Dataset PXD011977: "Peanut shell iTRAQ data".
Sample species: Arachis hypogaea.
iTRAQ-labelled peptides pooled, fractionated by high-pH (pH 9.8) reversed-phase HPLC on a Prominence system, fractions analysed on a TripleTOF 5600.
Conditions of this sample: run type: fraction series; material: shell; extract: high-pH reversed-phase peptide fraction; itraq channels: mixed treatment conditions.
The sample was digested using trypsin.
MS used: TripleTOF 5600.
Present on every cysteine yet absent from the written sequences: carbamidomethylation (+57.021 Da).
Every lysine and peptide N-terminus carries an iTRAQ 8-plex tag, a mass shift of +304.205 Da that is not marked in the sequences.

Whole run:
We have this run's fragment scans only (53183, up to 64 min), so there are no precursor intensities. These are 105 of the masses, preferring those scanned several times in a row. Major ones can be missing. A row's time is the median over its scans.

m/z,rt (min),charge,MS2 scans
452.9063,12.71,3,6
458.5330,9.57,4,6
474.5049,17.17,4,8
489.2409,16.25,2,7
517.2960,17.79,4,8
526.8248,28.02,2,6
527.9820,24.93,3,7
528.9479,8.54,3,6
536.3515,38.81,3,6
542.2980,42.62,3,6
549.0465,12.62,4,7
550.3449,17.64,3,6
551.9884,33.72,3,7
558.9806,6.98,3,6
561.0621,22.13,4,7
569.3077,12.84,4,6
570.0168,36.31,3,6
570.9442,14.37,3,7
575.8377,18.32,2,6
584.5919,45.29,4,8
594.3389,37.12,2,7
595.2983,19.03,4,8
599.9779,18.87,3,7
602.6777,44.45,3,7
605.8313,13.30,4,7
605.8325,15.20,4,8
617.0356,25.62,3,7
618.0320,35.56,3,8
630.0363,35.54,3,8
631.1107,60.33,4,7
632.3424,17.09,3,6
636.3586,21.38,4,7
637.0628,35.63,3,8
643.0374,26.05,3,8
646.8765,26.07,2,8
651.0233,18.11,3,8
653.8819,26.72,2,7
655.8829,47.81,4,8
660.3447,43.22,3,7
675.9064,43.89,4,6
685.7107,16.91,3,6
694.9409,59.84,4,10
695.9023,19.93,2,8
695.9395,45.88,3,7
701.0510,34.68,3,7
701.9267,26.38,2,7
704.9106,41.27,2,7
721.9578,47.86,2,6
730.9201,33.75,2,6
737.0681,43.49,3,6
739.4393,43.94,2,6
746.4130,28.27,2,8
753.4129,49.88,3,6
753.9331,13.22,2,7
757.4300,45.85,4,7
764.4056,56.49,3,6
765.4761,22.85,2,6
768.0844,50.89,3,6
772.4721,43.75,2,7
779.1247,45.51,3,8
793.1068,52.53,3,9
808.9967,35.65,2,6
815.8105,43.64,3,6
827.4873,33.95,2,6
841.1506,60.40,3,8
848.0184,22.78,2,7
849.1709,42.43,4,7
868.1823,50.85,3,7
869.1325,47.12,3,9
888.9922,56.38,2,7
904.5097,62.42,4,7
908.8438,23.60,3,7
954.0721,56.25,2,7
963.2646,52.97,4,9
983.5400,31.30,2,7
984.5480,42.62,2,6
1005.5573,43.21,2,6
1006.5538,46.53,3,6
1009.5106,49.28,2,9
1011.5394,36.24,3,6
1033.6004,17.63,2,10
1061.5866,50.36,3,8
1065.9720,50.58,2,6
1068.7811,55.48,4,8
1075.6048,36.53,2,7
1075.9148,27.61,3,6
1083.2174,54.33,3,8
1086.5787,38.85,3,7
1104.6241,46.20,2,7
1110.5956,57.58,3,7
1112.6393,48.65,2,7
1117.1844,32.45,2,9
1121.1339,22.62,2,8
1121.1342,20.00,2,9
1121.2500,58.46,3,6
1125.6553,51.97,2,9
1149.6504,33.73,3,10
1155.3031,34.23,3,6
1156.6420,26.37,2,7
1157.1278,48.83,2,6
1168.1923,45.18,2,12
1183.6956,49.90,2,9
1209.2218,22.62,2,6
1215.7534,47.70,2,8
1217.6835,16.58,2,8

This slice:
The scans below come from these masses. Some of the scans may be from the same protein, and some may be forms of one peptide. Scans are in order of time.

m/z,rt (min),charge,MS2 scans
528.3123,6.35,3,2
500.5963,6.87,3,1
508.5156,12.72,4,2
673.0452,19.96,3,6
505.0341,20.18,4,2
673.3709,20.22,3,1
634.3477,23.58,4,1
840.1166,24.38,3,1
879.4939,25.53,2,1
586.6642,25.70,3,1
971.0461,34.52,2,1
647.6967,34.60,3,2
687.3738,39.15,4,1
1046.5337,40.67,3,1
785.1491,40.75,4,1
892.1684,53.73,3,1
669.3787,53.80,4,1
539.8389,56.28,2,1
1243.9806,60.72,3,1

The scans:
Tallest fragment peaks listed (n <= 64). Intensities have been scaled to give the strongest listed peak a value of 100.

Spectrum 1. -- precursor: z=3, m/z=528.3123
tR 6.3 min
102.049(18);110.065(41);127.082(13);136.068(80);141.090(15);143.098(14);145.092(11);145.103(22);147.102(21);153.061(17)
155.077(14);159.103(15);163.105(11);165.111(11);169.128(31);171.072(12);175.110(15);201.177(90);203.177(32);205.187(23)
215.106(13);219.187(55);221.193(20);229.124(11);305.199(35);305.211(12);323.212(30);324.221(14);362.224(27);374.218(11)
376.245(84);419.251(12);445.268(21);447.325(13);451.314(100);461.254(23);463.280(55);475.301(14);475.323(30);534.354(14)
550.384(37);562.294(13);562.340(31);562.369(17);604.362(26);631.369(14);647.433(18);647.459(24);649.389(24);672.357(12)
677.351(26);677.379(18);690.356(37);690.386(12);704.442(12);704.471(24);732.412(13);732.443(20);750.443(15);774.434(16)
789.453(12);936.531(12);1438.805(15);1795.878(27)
Leading candidate: GTVSTEGPVK [almost certain, 99%]
What each peak is:
- y1+, 451.314
- b2+, 463.280
- y2+, 550.384
- b3+, 562.340
- b4+, 649.389
- y4+, 704.471
- b2-H2O+, 445.268
- y3+, 647.433
- b5+, 750.443
- b4-H2O+, 631.369
- y3++, 324.221
- a3+, 534.354
- b5-H2O+, 732.412
- cleaved tag, 305.211
- y8+++, 374.218

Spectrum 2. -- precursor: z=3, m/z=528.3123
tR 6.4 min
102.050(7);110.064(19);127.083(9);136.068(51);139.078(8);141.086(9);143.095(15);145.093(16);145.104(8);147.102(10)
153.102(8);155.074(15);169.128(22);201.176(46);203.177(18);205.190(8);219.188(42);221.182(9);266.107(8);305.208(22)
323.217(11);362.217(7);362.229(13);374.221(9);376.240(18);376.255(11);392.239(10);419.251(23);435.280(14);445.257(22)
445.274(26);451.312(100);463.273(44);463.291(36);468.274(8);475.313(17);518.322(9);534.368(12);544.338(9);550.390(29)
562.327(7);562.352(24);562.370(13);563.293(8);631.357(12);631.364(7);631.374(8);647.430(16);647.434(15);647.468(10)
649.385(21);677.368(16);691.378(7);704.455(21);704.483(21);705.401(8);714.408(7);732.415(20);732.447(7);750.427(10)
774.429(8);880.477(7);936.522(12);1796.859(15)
Same precursor as scan 1 and at about the same time. Recurring here: scan 1's b3+, b4+, b5+, y1+, y2+, y3+, y4+ and y8+++.
Leading candidate: GTVSTEGPVK [almost certain, 99%]
What each peak is:
- y1+, 451.312
- b2+, 463.273
- y2+, 550.390
- b2-H2O+, 445.274
- b3+, 562.352
- cleaved tag, 305.208
- b4+, 649.385
- y4+, 704.455
- b5-H2O+, 732.415
- y3+, 647.434
- a2+, 435.280
- b1+, 362.229
- b5+, 750.427
- b3-H2O+, 544.338
- y8+++, 374.221
- b4-H2O+, 631.374

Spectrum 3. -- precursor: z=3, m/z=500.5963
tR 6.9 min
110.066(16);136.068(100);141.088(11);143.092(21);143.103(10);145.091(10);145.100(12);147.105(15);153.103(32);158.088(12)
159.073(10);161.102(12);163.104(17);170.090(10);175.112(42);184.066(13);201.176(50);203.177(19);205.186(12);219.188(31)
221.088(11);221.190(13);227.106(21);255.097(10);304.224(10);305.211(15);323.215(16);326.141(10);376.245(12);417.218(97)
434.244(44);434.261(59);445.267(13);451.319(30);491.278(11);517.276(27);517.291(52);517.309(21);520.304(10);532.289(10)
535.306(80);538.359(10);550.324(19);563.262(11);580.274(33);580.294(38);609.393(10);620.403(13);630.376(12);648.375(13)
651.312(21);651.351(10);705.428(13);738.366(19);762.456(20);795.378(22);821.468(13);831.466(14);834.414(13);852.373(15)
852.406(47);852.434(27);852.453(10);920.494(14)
Leading candidate: ETIGGSAYGGQR [almost certain, 99%]
What each peak is:
- y4+, 417.218
- b2+, 535.306
- b1+, 434.261
- b2-H2O+, 517.291
- y9+, 852.406
- y5+, 580.274
- y8+, 795.378
- y6+, 651.312
- y7+, 738.366
- cleaved tag, 305.211
- b6-H2O+, 831.466
- b7+, 920.494
- b3+, 648.375
- a3+, 620.403
- b3-H2O+, 630.376
- y5-NH3+, 563.262

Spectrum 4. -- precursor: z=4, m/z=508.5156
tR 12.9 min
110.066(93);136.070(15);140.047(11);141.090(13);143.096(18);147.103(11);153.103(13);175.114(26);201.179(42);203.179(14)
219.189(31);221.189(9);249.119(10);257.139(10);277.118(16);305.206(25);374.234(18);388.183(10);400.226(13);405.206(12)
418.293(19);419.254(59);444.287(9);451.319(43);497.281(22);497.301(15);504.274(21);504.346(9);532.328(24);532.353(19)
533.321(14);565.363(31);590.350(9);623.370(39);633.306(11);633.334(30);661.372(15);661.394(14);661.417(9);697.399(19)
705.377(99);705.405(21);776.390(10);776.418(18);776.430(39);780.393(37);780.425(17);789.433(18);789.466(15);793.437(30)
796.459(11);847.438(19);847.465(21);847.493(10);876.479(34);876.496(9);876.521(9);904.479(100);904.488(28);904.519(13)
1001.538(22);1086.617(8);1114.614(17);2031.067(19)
Leading candidate: REDAQPLHFEVTER [almost certain, 99%]
What each peak is:
- b5+, 904.479
- b3+, 705.377
- y6+, 780.393
- a5+, 876.479
- b6+, 1001.538
- y4+, 504.274
- b4+, 776.418
- b7+, 1114.614
- y3+, 405.206
- y3-NH3+, 388.183
- b2+, 590.350
- a7+, 1086.617

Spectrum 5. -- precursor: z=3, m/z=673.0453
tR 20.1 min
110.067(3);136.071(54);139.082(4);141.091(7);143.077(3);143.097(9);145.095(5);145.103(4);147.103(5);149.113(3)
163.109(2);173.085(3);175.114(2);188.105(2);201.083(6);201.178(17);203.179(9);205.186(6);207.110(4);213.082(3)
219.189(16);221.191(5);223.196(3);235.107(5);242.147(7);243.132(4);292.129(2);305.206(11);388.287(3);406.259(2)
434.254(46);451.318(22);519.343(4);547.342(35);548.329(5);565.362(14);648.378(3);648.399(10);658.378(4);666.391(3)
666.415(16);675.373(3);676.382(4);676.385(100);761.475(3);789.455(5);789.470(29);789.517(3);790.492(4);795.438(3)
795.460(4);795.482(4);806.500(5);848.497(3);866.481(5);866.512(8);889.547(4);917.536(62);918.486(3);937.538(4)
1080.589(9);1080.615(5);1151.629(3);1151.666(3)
Leading candidate: ELELQYAAETNK [almost certain, 99%]
What each peak is:
- b5+, 917.536
- b1+, 434.254
- b2+, 547.342
- b4+, 789.470
- y1+, 451.318
- y3+, 666.415
- y2+, 565.362
- y3-H2O+, 648.399
- b6+, 1080.589
- y5+, 866.481
- int. YA, 235.107
- y2-NH3+, 548.329
- a2+, 519.343
- y6+, 937.538
- y4+, 795.460
- b3+, 676.382
- b3-H2O+, 658.378
- b7+, 1151.629
- a4+, 761.475
- a3+, 648.378
- a1+, 406.259
- int. QY, 292.129

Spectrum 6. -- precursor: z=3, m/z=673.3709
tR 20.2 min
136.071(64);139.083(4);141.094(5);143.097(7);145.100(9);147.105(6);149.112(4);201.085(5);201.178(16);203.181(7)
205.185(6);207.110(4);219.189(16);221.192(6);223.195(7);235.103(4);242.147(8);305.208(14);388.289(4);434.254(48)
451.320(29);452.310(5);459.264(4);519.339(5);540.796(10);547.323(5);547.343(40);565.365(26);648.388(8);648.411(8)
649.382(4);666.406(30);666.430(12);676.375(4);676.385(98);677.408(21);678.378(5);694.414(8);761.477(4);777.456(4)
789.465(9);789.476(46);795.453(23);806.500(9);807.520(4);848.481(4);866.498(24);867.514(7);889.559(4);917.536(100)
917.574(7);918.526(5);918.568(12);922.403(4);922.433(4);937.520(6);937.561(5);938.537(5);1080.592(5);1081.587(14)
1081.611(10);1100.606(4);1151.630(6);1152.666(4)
Leading candidate: ELELQYAAETNK as its M+1 isotope [highly likely, 90%]
What each peak is:
- b5+, 917.536
- b3+, 676.385
- b1+, 434.254
- b2+, 547.343
- y3+, 666.406
- y1+, 451.320
- y2+, 565.365
- y5+, 866.498
- y4+, 795.453
- b6+ isotope, 1081.587
- b4+, 789.465
- a3+, 648.388
- b7+, 1151.630
- y6+, 937.520
- a2+, 519.339
- b6+, 1080.592
- y5-H2O+, 848.481
- a4+, 761.477
- y3-NH3+, 649.382
- y4-H2O+, 777.456
- y7+, 1100.606

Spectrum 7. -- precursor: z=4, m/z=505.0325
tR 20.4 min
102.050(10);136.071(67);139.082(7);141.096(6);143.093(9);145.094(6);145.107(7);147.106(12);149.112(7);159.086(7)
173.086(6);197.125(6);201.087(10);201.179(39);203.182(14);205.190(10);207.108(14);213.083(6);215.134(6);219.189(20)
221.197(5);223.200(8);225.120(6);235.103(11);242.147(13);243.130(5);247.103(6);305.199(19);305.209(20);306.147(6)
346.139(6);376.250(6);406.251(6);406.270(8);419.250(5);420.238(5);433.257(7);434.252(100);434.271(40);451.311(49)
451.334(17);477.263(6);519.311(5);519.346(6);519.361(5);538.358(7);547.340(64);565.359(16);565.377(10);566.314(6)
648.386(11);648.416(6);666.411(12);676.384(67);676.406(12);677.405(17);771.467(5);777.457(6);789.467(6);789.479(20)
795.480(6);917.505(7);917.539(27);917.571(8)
Same neutral mass as scan 5, at another charge and at about the same time. Recurring here: scan 5's b1+, b2+, b3+, b4+, b5+, y1+, y2+ and y3+.
Leading candidate: ELELQYAAETNK [almost certain, 99%]
What each peak is:
- b1+, 434.252
- b3+, 676.384
- b2+, 547.340
- y1+, 451.311
- b5+, 917.539
- y2+, 565.359
- y3+, 666.411
- a3+, 648.386
- b4+, 789.467
- a2+, 519.346
- int. YAA, 306.147
- b4-H2O+, 771.467

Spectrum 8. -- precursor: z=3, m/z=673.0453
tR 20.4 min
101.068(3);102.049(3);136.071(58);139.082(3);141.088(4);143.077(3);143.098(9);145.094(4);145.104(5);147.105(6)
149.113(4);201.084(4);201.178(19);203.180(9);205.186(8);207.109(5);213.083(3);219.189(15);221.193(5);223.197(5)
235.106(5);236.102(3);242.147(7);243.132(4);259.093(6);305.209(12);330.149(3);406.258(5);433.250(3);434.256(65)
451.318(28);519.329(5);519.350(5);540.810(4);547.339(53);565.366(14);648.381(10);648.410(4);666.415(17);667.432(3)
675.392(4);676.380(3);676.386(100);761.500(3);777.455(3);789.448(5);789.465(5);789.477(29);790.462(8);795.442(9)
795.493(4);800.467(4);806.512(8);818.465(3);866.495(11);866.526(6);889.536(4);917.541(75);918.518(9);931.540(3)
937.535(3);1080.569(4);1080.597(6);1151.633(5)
The same precursor as scan 5 and at about the same time. Shared peaks include scan 5's b6+, b7+, y1+, y2+, y3+, y4+, y5+ and y6+.
Leading candidate: ELELQYAAETNK [almost certain, 99%]
What each peak is:
- b5+, 917.541
- b1+, 434.256
- b2+, 547.339
- y1+, 451.318
- y3+, 666.415
- y2+, 565.366
- y5+, 866.495
- a3+, 648.381
- y4+, 795.442
- b6+, 1080.597
- b4+, 789.465
- a2+, 519.350
- a1+, 406.258
- b7+, 1151.633
- y3-H2O+, 648.410
- a5+, 889.536
- b3+, 676.380
- y6+, 937.535
- y4-H2O+, 777.455

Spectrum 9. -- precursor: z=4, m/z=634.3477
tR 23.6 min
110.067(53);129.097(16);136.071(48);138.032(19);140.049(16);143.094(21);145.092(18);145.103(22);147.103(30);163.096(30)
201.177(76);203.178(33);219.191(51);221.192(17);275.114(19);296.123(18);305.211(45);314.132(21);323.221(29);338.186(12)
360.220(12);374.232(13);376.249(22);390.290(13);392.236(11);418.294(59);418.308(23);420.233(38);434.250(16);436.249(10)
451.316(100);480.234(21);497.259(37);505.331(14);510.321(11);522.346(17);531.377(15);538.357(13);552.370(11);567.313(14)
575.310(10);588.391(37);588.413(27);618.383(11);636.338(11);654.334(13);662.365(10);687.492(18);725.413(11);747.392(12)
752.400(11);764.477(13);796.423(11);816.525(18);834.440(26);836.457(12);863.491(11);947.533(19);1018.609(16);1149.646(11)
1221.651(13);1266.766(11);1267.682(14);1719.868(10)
Leading candidate: IIGVEPTDANAMALSLHHGQR [highly likely, 90%]
What each peak is:
- b1+, 418.294
- y4+, 497.259
- b3+, 588.413
- y7+, 834.440
- y4-NH3+, 480.234
- y8+, 947.533
- b5+, 816.525
- b2+, 531.377
- precursor++, 1267.682
- y6+, 747.392
- y10++, 575.310

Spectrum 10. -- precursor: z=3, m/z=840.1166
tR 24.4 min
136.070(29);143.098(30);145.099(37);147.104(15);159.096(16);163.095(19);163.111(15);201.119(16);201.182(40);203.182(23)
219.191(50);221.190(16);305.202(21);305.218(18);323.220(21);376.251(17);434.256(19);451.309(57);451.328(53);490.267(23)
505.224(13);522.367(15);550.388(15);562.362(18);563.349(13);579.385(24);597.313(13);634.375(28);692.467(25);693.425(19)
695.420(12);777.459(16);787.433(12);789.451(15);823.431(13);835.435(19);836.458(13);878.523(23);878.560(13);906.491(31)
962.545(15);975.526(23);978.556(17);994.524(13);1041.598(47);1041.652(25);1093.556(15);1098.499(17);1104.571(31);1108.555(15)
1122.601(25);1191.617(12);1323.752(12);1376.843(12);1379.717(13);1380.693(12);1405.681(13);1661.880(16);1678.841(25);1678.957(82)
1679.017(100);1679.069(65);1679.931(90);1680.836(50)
Leading candidate: TIDSNASEAEGVYNALQK [highly likely, 90%]
What each peak is:
- y1+, 451.328
- b8-H2O+, 1104.571
- b6+, 906.491
- b3+, 634.375
- y3+, 692.467
- y2+, 579.385
- b7-H2O+, 975.526
- cleaved tag, 305.218
- y2-NH3+, 562.362

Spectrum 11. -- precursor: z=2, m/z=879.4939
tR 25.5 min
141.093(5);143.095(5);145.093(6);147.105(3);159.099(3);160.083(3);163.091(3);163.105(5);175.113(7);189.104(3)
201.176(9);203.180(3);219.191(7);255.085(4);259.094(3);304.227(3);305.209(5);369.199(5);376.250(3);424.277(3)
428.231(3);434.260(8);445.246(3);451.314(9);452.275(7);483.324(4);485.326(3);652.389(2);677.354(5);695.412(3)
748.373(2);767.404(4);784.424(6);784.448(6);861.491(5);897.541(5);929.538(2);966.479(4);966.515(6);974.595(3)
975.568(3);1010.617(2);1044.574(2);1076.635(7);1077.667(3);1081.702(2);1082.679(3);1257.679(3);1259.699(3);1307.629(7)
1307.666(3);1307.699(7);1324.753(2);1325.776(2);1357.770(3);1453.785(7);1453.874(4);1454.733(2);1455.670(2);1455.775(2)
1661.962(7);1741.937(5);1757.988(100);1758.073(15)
Leading candidate: EQDALIPLEQAAR [highly likely, 90%]
What each peak is:
- b1+, 434.260
- y12-NH3+, 1307.699
- y7+, 784.424
- b3+, 677.354
- y7-NH3+, 767.404
- y4+, 445.246
- y4-NH3+, 428.231
- b4+, 748.373
- y9+, 1010.617

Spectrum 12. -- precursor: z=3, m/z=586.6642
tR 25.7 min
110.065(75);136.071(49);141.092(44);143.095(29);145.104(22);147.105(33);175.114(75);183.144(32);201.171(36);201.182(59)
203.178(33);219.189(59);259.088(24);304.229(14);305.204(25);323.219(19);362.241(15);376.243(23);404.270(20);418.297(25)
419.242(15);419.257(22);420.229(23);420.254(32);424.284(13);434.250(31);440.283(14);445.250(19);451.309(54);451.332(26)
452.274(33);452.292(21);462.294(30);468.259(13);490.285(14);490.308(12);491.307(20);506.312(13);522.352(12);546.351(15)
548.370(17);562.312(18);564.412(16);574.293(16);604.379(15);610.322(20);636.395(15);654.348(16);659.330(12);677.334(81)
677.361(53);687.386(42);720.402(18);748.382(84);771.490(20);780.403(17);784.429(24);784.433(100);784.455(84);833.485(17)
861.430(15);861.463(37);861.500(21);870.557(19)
The same neutral mass as scan 11, in a different charge state and at about the same time. The peaks in common include scan 11's b1+, b4+, y4+ and y7+.
Leading candidate: EQDALIPLEQAAR [almost certain, 99%]
What each peak is:
- b4+, 748.382
- b3+, 677.334
- y6+, 687.386
- b5+, 861.463
- b1+, 434.250
- y7+, 784.429
- y4+, 445.250
- b2+, 562.312
- y12-NH3++, 654.348
- y5+, 574.293
- b3-H2O+, 659.330

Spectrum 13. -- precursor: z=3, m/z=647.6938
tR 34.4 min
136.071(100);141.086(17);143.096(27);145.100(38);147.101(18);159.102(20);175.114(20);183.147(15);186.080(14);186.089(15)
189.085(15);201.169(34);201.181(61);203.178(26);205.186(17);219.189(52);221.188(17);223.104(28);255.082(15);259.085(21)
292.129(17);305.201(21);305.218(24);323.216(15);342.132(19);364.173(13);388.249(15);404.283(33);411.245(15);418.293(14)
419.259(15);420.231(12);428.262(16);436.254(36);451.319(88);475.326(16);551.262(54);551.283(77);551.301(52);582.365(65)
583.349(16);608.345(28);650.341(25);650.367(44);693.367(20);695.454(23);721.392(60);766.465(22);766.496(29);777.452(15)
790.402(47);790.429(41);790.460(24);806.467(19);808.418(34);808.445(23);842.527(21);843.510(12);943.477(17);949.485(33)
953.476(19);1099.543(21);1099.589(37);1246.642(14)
Leading candidate: MDVASYQFIMK [almost certain, 99%]
What each peak is:
- y1+, 451.319
- b2+, 551.283
- y2+, 582.365
- b4+, 721.392
- b5-H2O+, 790.402
- b1+, 436.254
- b5+, 808.418
- b3+, 650.341
- y3+, 695.454
- b7+, 1099.543
- y4+, 842.527
- b6-H2O+, 953.476

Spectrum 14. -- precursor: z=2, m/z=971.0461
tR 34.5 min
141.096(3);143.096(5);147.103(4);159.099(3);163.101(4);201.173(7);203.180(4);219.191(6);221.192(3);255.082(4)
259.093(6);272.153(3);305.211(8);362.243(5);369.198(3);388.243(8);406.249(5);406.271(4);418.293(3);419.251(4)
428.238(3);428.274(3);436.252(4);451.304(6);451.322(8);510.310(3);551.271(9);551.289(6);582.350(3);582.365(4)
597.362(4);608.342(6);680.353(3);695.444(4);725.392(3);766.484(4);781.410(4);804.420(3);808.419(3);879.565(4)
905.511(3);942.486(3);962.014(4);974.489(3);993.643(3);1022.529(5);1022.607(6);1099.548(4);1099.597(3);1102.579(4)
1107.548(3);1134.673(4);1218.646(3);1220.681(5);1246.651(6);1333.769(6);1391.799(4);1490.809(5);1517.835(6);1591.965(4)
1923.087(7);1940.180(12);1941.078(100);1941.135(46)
Same neutral mass as scan 13, at another charge and at about the same time. The peaks in common include that scan's b1+, b2+, b5+, b7+, y1+, y2+ and y3+.
Leading candidate: MDVASYQFIMK [highly likely, 90%]
What each peak is:
- b2+, 551.271
- y1+, 451.322
- y7+, 1220.681
- y2+, 582.365
- y3+, 695.444
- b1+, 436.252
- b7+, 1099.548
- precursor-H2O++, 962.014
- b5+, 808.419

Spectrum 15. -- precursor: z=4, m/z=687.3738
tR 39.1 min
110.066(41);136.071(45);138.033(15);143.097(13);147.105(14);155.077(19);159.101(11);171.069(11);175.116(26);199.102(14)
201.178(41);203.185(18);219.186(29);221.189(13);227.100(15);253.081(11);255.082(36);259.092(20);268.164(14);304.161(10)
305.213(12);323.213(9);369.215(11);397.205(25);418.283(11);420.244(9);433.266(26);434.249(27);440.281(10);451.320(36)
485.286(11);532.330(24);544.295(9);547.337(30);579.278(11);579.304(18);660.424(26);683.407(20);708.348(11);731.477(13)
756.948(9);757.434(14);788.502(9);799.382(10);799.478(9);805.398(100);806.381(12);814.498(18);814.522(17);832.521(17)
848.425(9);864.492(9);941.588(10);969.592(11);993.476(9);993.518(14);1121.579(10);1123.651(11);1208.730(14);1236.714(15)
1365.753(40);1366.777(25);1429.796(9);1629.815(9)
Leading candidate: ELLATHPGLEFLQSTPEFQER [almost certain, 99%]
What each peak is:
- y6+, 805.398
- b10+, 1365.753
- b2+, 547.337
- b1+, 434.249
- y1+, 175.116
- b3+, 660.424
- int. PGLE, 397.205
- b5-H2O+, 814.498
- b5+, 832.521
- b9+, 1236.714
- int. PGL, 268.164
- a9+, 1208.730
- cleaved tag, 305.213
- b8+, 1123.651
- b6++, 485.286
- y4+, 579.278
- y2+, 304.161
- y8+, 993.476

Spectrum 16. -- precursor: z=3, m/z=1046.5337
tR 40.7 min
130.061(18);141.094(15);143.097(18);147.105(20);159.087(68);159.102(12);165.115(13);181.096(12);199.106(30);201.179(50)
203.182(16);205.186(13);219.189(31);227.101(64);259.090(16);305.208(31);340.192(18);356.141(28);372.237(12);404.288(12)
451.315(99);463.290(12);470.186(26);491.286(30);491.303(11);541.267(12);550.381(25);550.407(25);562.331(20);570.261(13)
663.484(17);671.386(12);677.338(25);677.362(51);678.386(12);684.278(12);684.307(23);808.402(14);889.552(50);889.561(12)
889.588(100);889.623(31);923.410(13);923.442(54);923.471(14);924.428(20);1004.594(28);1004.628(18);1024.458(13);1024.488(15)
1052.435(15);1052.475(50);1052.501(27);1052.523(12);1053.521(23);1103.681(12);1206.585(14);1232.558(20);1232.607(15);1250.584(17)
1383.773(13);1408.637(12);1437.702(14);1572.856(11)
Leading candidate: WADMDEPTWEPEENVDPELVK [almost certain, 99%]
What each peak is:
- y1+, 451.315
- b3+, 677.362
- b6+, 1052.475
- b1+, 491.286
- y6+, 1004.594
- y2+, 550.381
- b8-H2O+, 1232.558
- b2+, 562.331
- b8+, 1250.584
- b4+, 808.402
- b5+, 923.410
- y7+, 1103.681
- a1+, 463.290
- y5+, 889.561
- y11+, 1572.856

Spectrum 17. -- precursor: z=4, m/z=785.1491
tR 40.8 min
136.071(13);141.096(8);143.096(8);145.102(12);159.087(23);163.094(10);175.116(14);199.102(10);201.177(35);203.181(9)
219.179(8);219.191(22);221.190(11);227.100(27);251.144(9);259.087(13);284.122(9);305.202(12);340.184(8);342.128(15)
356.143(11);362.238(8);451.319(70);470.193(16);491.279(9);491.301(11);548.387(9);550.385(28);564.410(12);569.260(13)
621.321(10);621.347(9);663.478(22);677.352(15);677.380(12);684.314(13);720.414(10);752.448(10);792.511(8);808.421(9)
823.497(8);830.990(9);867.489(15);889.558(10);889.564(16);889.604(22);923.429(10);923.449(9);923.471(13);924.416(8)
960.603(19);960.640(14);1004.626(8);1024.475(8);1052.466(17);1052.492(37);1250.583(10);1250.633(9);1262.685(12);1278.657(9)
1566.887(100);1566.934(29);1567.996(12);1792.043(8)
Same neutral mass as scan 16, in a different charge state and at about the same time. The peaks in common include that scan's b3+, b5+, b6+, b8+, y1+, y2+ and y5+.
Leading candidate: WADMDEPTWEPEENVDPELVK [almost certain, 99%]
What each peak is:
- y1+, 451.319
- y2+, 550.385
- y3+, 663.478
- b6+, 1052.466
- y5+, 889.564
- int. DEP, 342.128
- b3+, 677.352
- int. PEENV, 569.260
- int. EPE, 356.143
- b1+, 491.301
- b5+, 923.429
- b8+, 1250.583
- y4+, 792.511
- a6+, 1024.475

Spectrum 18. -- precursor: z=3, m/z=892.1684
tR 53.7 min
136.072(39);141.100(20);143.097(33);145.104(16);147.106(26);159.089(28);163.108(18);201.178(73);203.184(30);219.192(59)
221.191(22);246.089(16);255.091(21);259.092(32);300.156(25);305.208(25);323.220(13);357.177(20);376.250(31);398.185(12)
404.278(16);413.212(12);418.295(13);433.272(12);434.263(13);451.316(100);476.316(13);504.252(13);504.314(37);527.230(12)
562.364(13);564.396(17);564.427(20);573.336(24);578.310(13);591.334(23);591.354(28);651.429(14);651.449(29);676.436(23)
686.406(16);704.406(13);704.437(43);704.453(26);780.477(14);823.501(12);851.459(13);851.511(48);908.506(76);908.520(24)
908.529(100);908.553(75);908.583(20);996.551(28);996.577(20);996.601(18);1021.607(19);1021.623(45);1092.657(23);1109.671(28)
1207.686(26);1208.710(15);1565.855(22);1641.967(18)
Leading candidate: AGASLFGIADLNMLSEESLK [almost certain, 99%]
What each peak is:
- y1+, 451.316
- b5+, 704.437
- b3+, 504.314
- b1+, 376.250
- y6+, 996.551
- b10+, 1207.686
- int. IAD, 300.156
- b7+, 908.520
- b4-H2O+, 573.336
- b4+, 591.334
- b9+, 1092.657
- b13+, 1565.855
- int. GIAD, 357.177
- b8+, 1021.607
- y2+, 564.396
- b5-H2O+, 686.406
- y3+, 651.429
- y4+, 780.477
- a3+, 476.316
- b2+, 433.272

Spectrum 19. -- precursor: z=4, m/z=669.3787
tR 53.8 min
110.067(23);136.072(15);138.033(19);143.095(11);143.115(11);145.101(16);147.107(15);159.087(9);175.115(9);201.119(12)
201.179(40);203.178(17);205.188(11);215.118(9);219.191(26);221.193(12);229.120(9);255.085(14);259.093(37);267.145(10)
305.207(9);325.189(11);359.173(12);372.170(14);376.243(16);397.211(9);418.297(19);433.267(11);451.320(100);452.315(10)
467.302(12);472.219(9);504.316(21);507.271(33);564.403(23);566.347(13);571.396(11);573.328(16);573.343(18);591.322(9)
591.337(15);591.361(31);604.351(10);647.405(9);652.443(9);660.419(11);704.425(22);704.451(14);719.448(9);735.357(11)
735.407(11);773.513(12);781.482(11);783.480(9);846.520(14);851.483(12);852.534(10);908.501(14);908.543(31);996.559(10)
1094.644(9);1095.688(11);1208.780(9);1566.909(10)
The same neutral mass as scan 18, in a different charge state and at about the same time. Shared peaks include scan 18's b2+, b3+, b4+, b5+, b7+, y1+, y2+ and y6+.
Leading candidate: AGASLFGIADLNMLSEESLK [almost certain, 99%]
What each peak is:
- y1+, 451.320
- y2+, 564.403
- b5+, 704.425
- b3+, 504.316
- b4-H2O+, 573.328
- b1+, 376.243
- b4+, 591.337
- b7+, 908.501
- b6+, 851.483
- int. LNM, 359.173
- b2+, 433.267
- y6+, 996.559

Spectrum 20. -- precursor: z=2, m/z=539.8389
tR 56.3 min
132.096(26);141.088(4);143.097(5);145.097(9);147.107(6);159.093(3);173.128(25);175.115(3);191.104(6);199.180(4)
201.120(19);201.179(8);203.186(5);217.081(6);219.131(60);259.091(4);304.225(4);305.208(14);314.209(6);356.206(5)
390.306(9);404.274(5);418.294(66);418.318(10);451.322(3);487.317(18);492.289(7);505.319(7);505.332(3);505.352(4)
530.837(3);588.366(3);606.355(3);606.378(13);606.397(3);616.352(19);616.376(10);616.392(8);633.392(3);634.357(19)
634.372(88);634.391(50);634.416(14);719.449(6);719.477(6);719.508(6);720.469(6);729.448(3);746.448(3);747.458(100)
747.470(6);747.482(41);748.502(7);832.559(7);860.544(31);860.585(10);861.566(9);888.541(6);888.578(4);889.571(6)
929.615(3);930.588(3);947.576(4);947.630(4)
Leading candidate: ISELLSL [less likely, 35%] or LSELISI [less likely, 30%] or ISEIISL [less likely, 30%]
I/L variants: identical fragment masses.
What each peak is (first sequence):
- b4+, 747.458
- b3+, 634.372
- b1+, 418.294
- y2+, 219.131
- b5+, 860.544
- y2-H2O+, 201.120
- b3-H2O+, 616.352
- b2-H2O+, 487.317
- a3+, 606.378
- a1+, 390.306
- int. SE, 217.081
- y3-H2O+, 314.209
- b6+, 947.576
- b4-H2O+, 729.448
- b2+, 505.332
- precursor-H2O++, 530.837

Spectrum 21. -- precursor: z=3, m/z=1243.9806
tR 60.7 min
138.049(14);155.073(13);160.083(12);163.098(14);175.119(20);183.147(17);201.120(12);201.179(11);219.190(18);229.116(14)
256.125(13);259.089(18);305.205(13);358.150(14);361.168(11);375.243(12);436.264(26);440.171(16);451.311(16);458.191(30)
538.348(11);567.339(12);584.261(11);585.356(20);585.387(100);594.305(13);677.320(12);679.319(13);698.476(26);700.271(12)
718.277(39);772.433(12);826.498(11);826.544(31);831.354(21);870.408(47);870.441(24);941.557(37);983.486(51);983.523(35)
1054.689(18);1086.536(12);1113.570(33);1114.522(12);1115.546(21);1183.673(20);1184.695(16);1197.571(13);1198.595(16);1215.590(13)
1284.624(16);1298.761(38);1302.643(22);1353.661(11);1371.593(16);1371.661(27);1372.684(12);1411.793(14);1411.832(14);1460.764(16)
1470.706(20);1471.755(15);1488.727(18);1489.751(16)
Leading candidate: MTSMDLMTSSVPGTSDMEILDEIDQLPILSR [highly likely, 90%]
What each peak is:
- y5+, 585.387
- b6+, 983.486
- b5+, 870.408
- y8+, 941.557
- int. PGTSD, 458.191
- b10-H2O+, 1371.661
- b1+, 436.264
- y6+, 698.476
- b11-H2O+, 1470.706
- y1+, 175.119
- y10+, 1183.673
- b11+, 1488.727
- b9-H2O+, 1284.624
- y12+, 1411.793
- b8-H2O+, 1197.571
- b8+, 1215.590
- y3+, 375.243
- b7+, 1114.522
- a7+, 1086.536

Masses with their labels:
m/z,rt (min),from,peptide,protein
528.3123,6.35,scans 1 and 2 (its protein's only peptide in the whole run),GTVSTEGPVK,ACT domain-containing protein ACR (A0A6B9VCD4) (rests on one peptide)
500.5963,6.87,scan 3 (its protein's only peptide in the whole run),ETIGGSAYGGQR,Transmembrane proteinA (A0A6B9V5M9) (rests on one peptide)
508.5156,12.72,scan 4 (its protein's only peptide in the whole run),REDAQPLHFEVTER,Rieske domain-containing protein (A0A444X626) (rests on one peptide)
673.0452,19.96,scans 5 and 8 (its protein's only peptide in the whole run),ELELQYAAETNK,Gamma-interferon-inducible lysosomal thiol reductase (A0A445EVT5) (rests on one peptide)
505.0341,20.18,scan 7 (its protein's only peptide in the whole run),ELELQYAAETNK,Gamma-interferon-inducible lysosomal thiol reductase (A0A445EVT5) (rests on one peptide)
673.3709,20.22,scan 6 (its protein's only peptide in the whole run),ELELQYAAETNK as its M+1 isotope,Gamma-interferon-inducible lysosomal thiol reductase (A0A445EVT5) (rests on one peptide)
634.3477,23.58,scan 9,IIGVEPTDANAMALSLHHGQR,Threonine dehydratase (A0A445E735)
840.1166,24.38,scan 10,TIDSNASEAEGVYNALQK,Uncharacterized protein (A0A445D9V9)
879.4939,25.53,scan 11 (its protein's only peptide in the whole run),EQDALIPLEQAAR,Structural maintenance of chromosomes protein (A0A445B334) (rests on one peptide)
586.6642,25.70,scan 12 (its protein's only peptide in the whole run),EQDALIPLEQAAR,Structural maintenance of chromosomes protein (A0A445B334) (rests on one peptide)
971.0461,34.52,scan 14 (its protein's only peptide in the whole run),MDVASYQFIMK,Pentatricopeptide repeat-containing protein (A0A445BSL7) (rests on one peptide)
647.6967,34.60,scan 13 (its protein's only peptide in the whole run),MDVASYQFIMK,Pentatricopeptide repeat-containing protein (A0A445BSL7) (rests on one peptide)
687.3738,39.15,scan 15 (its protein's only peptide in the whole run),ELLATHPGLEFLQSTPEFQER,EF-hand domain-containing protein (A0A444YKY5) (rests on one peptide)
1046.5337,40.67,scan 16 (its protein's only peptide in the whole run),WADMDEPTWEPEENVDPELVK,Chromo domain-containing protein (A0A445E2M4) (rests on one peptide)
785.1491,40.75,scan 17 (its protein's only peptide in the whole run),WADMDEPTWEPEENVDPELVK,Chromo domain-containing protein (A0A445E2M4) (rests on one peptide)
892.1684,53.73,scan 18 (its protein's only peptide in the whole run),AGASLFGIADLNMLSEESLK,Peptidase S9 prolyl oligopeptidase catalytic domain-containing protein (A0A445EWY5) (rests on one peptide)
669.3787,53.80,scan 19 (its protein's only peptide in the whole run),AGASLFGIADLNMLSEESLK,Peptidase S9 prolyl oligopeptidase catalytic domain-containing protein (A0A445EWY5) (rests on one peptide)
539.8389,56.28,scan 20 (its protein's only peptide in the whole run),ISELLSL (I or L uncertain),AAA+ ATPase domain-containing protein (A0A445E8U8) (rests on one peptide)
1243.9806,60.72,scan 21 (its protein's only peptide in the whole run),MTSMDLMTSSVPGTSDMEILDEIDQLPILSR,rRNA biogenesis protein RRP5 (A0A445E834) (rests on one peptide)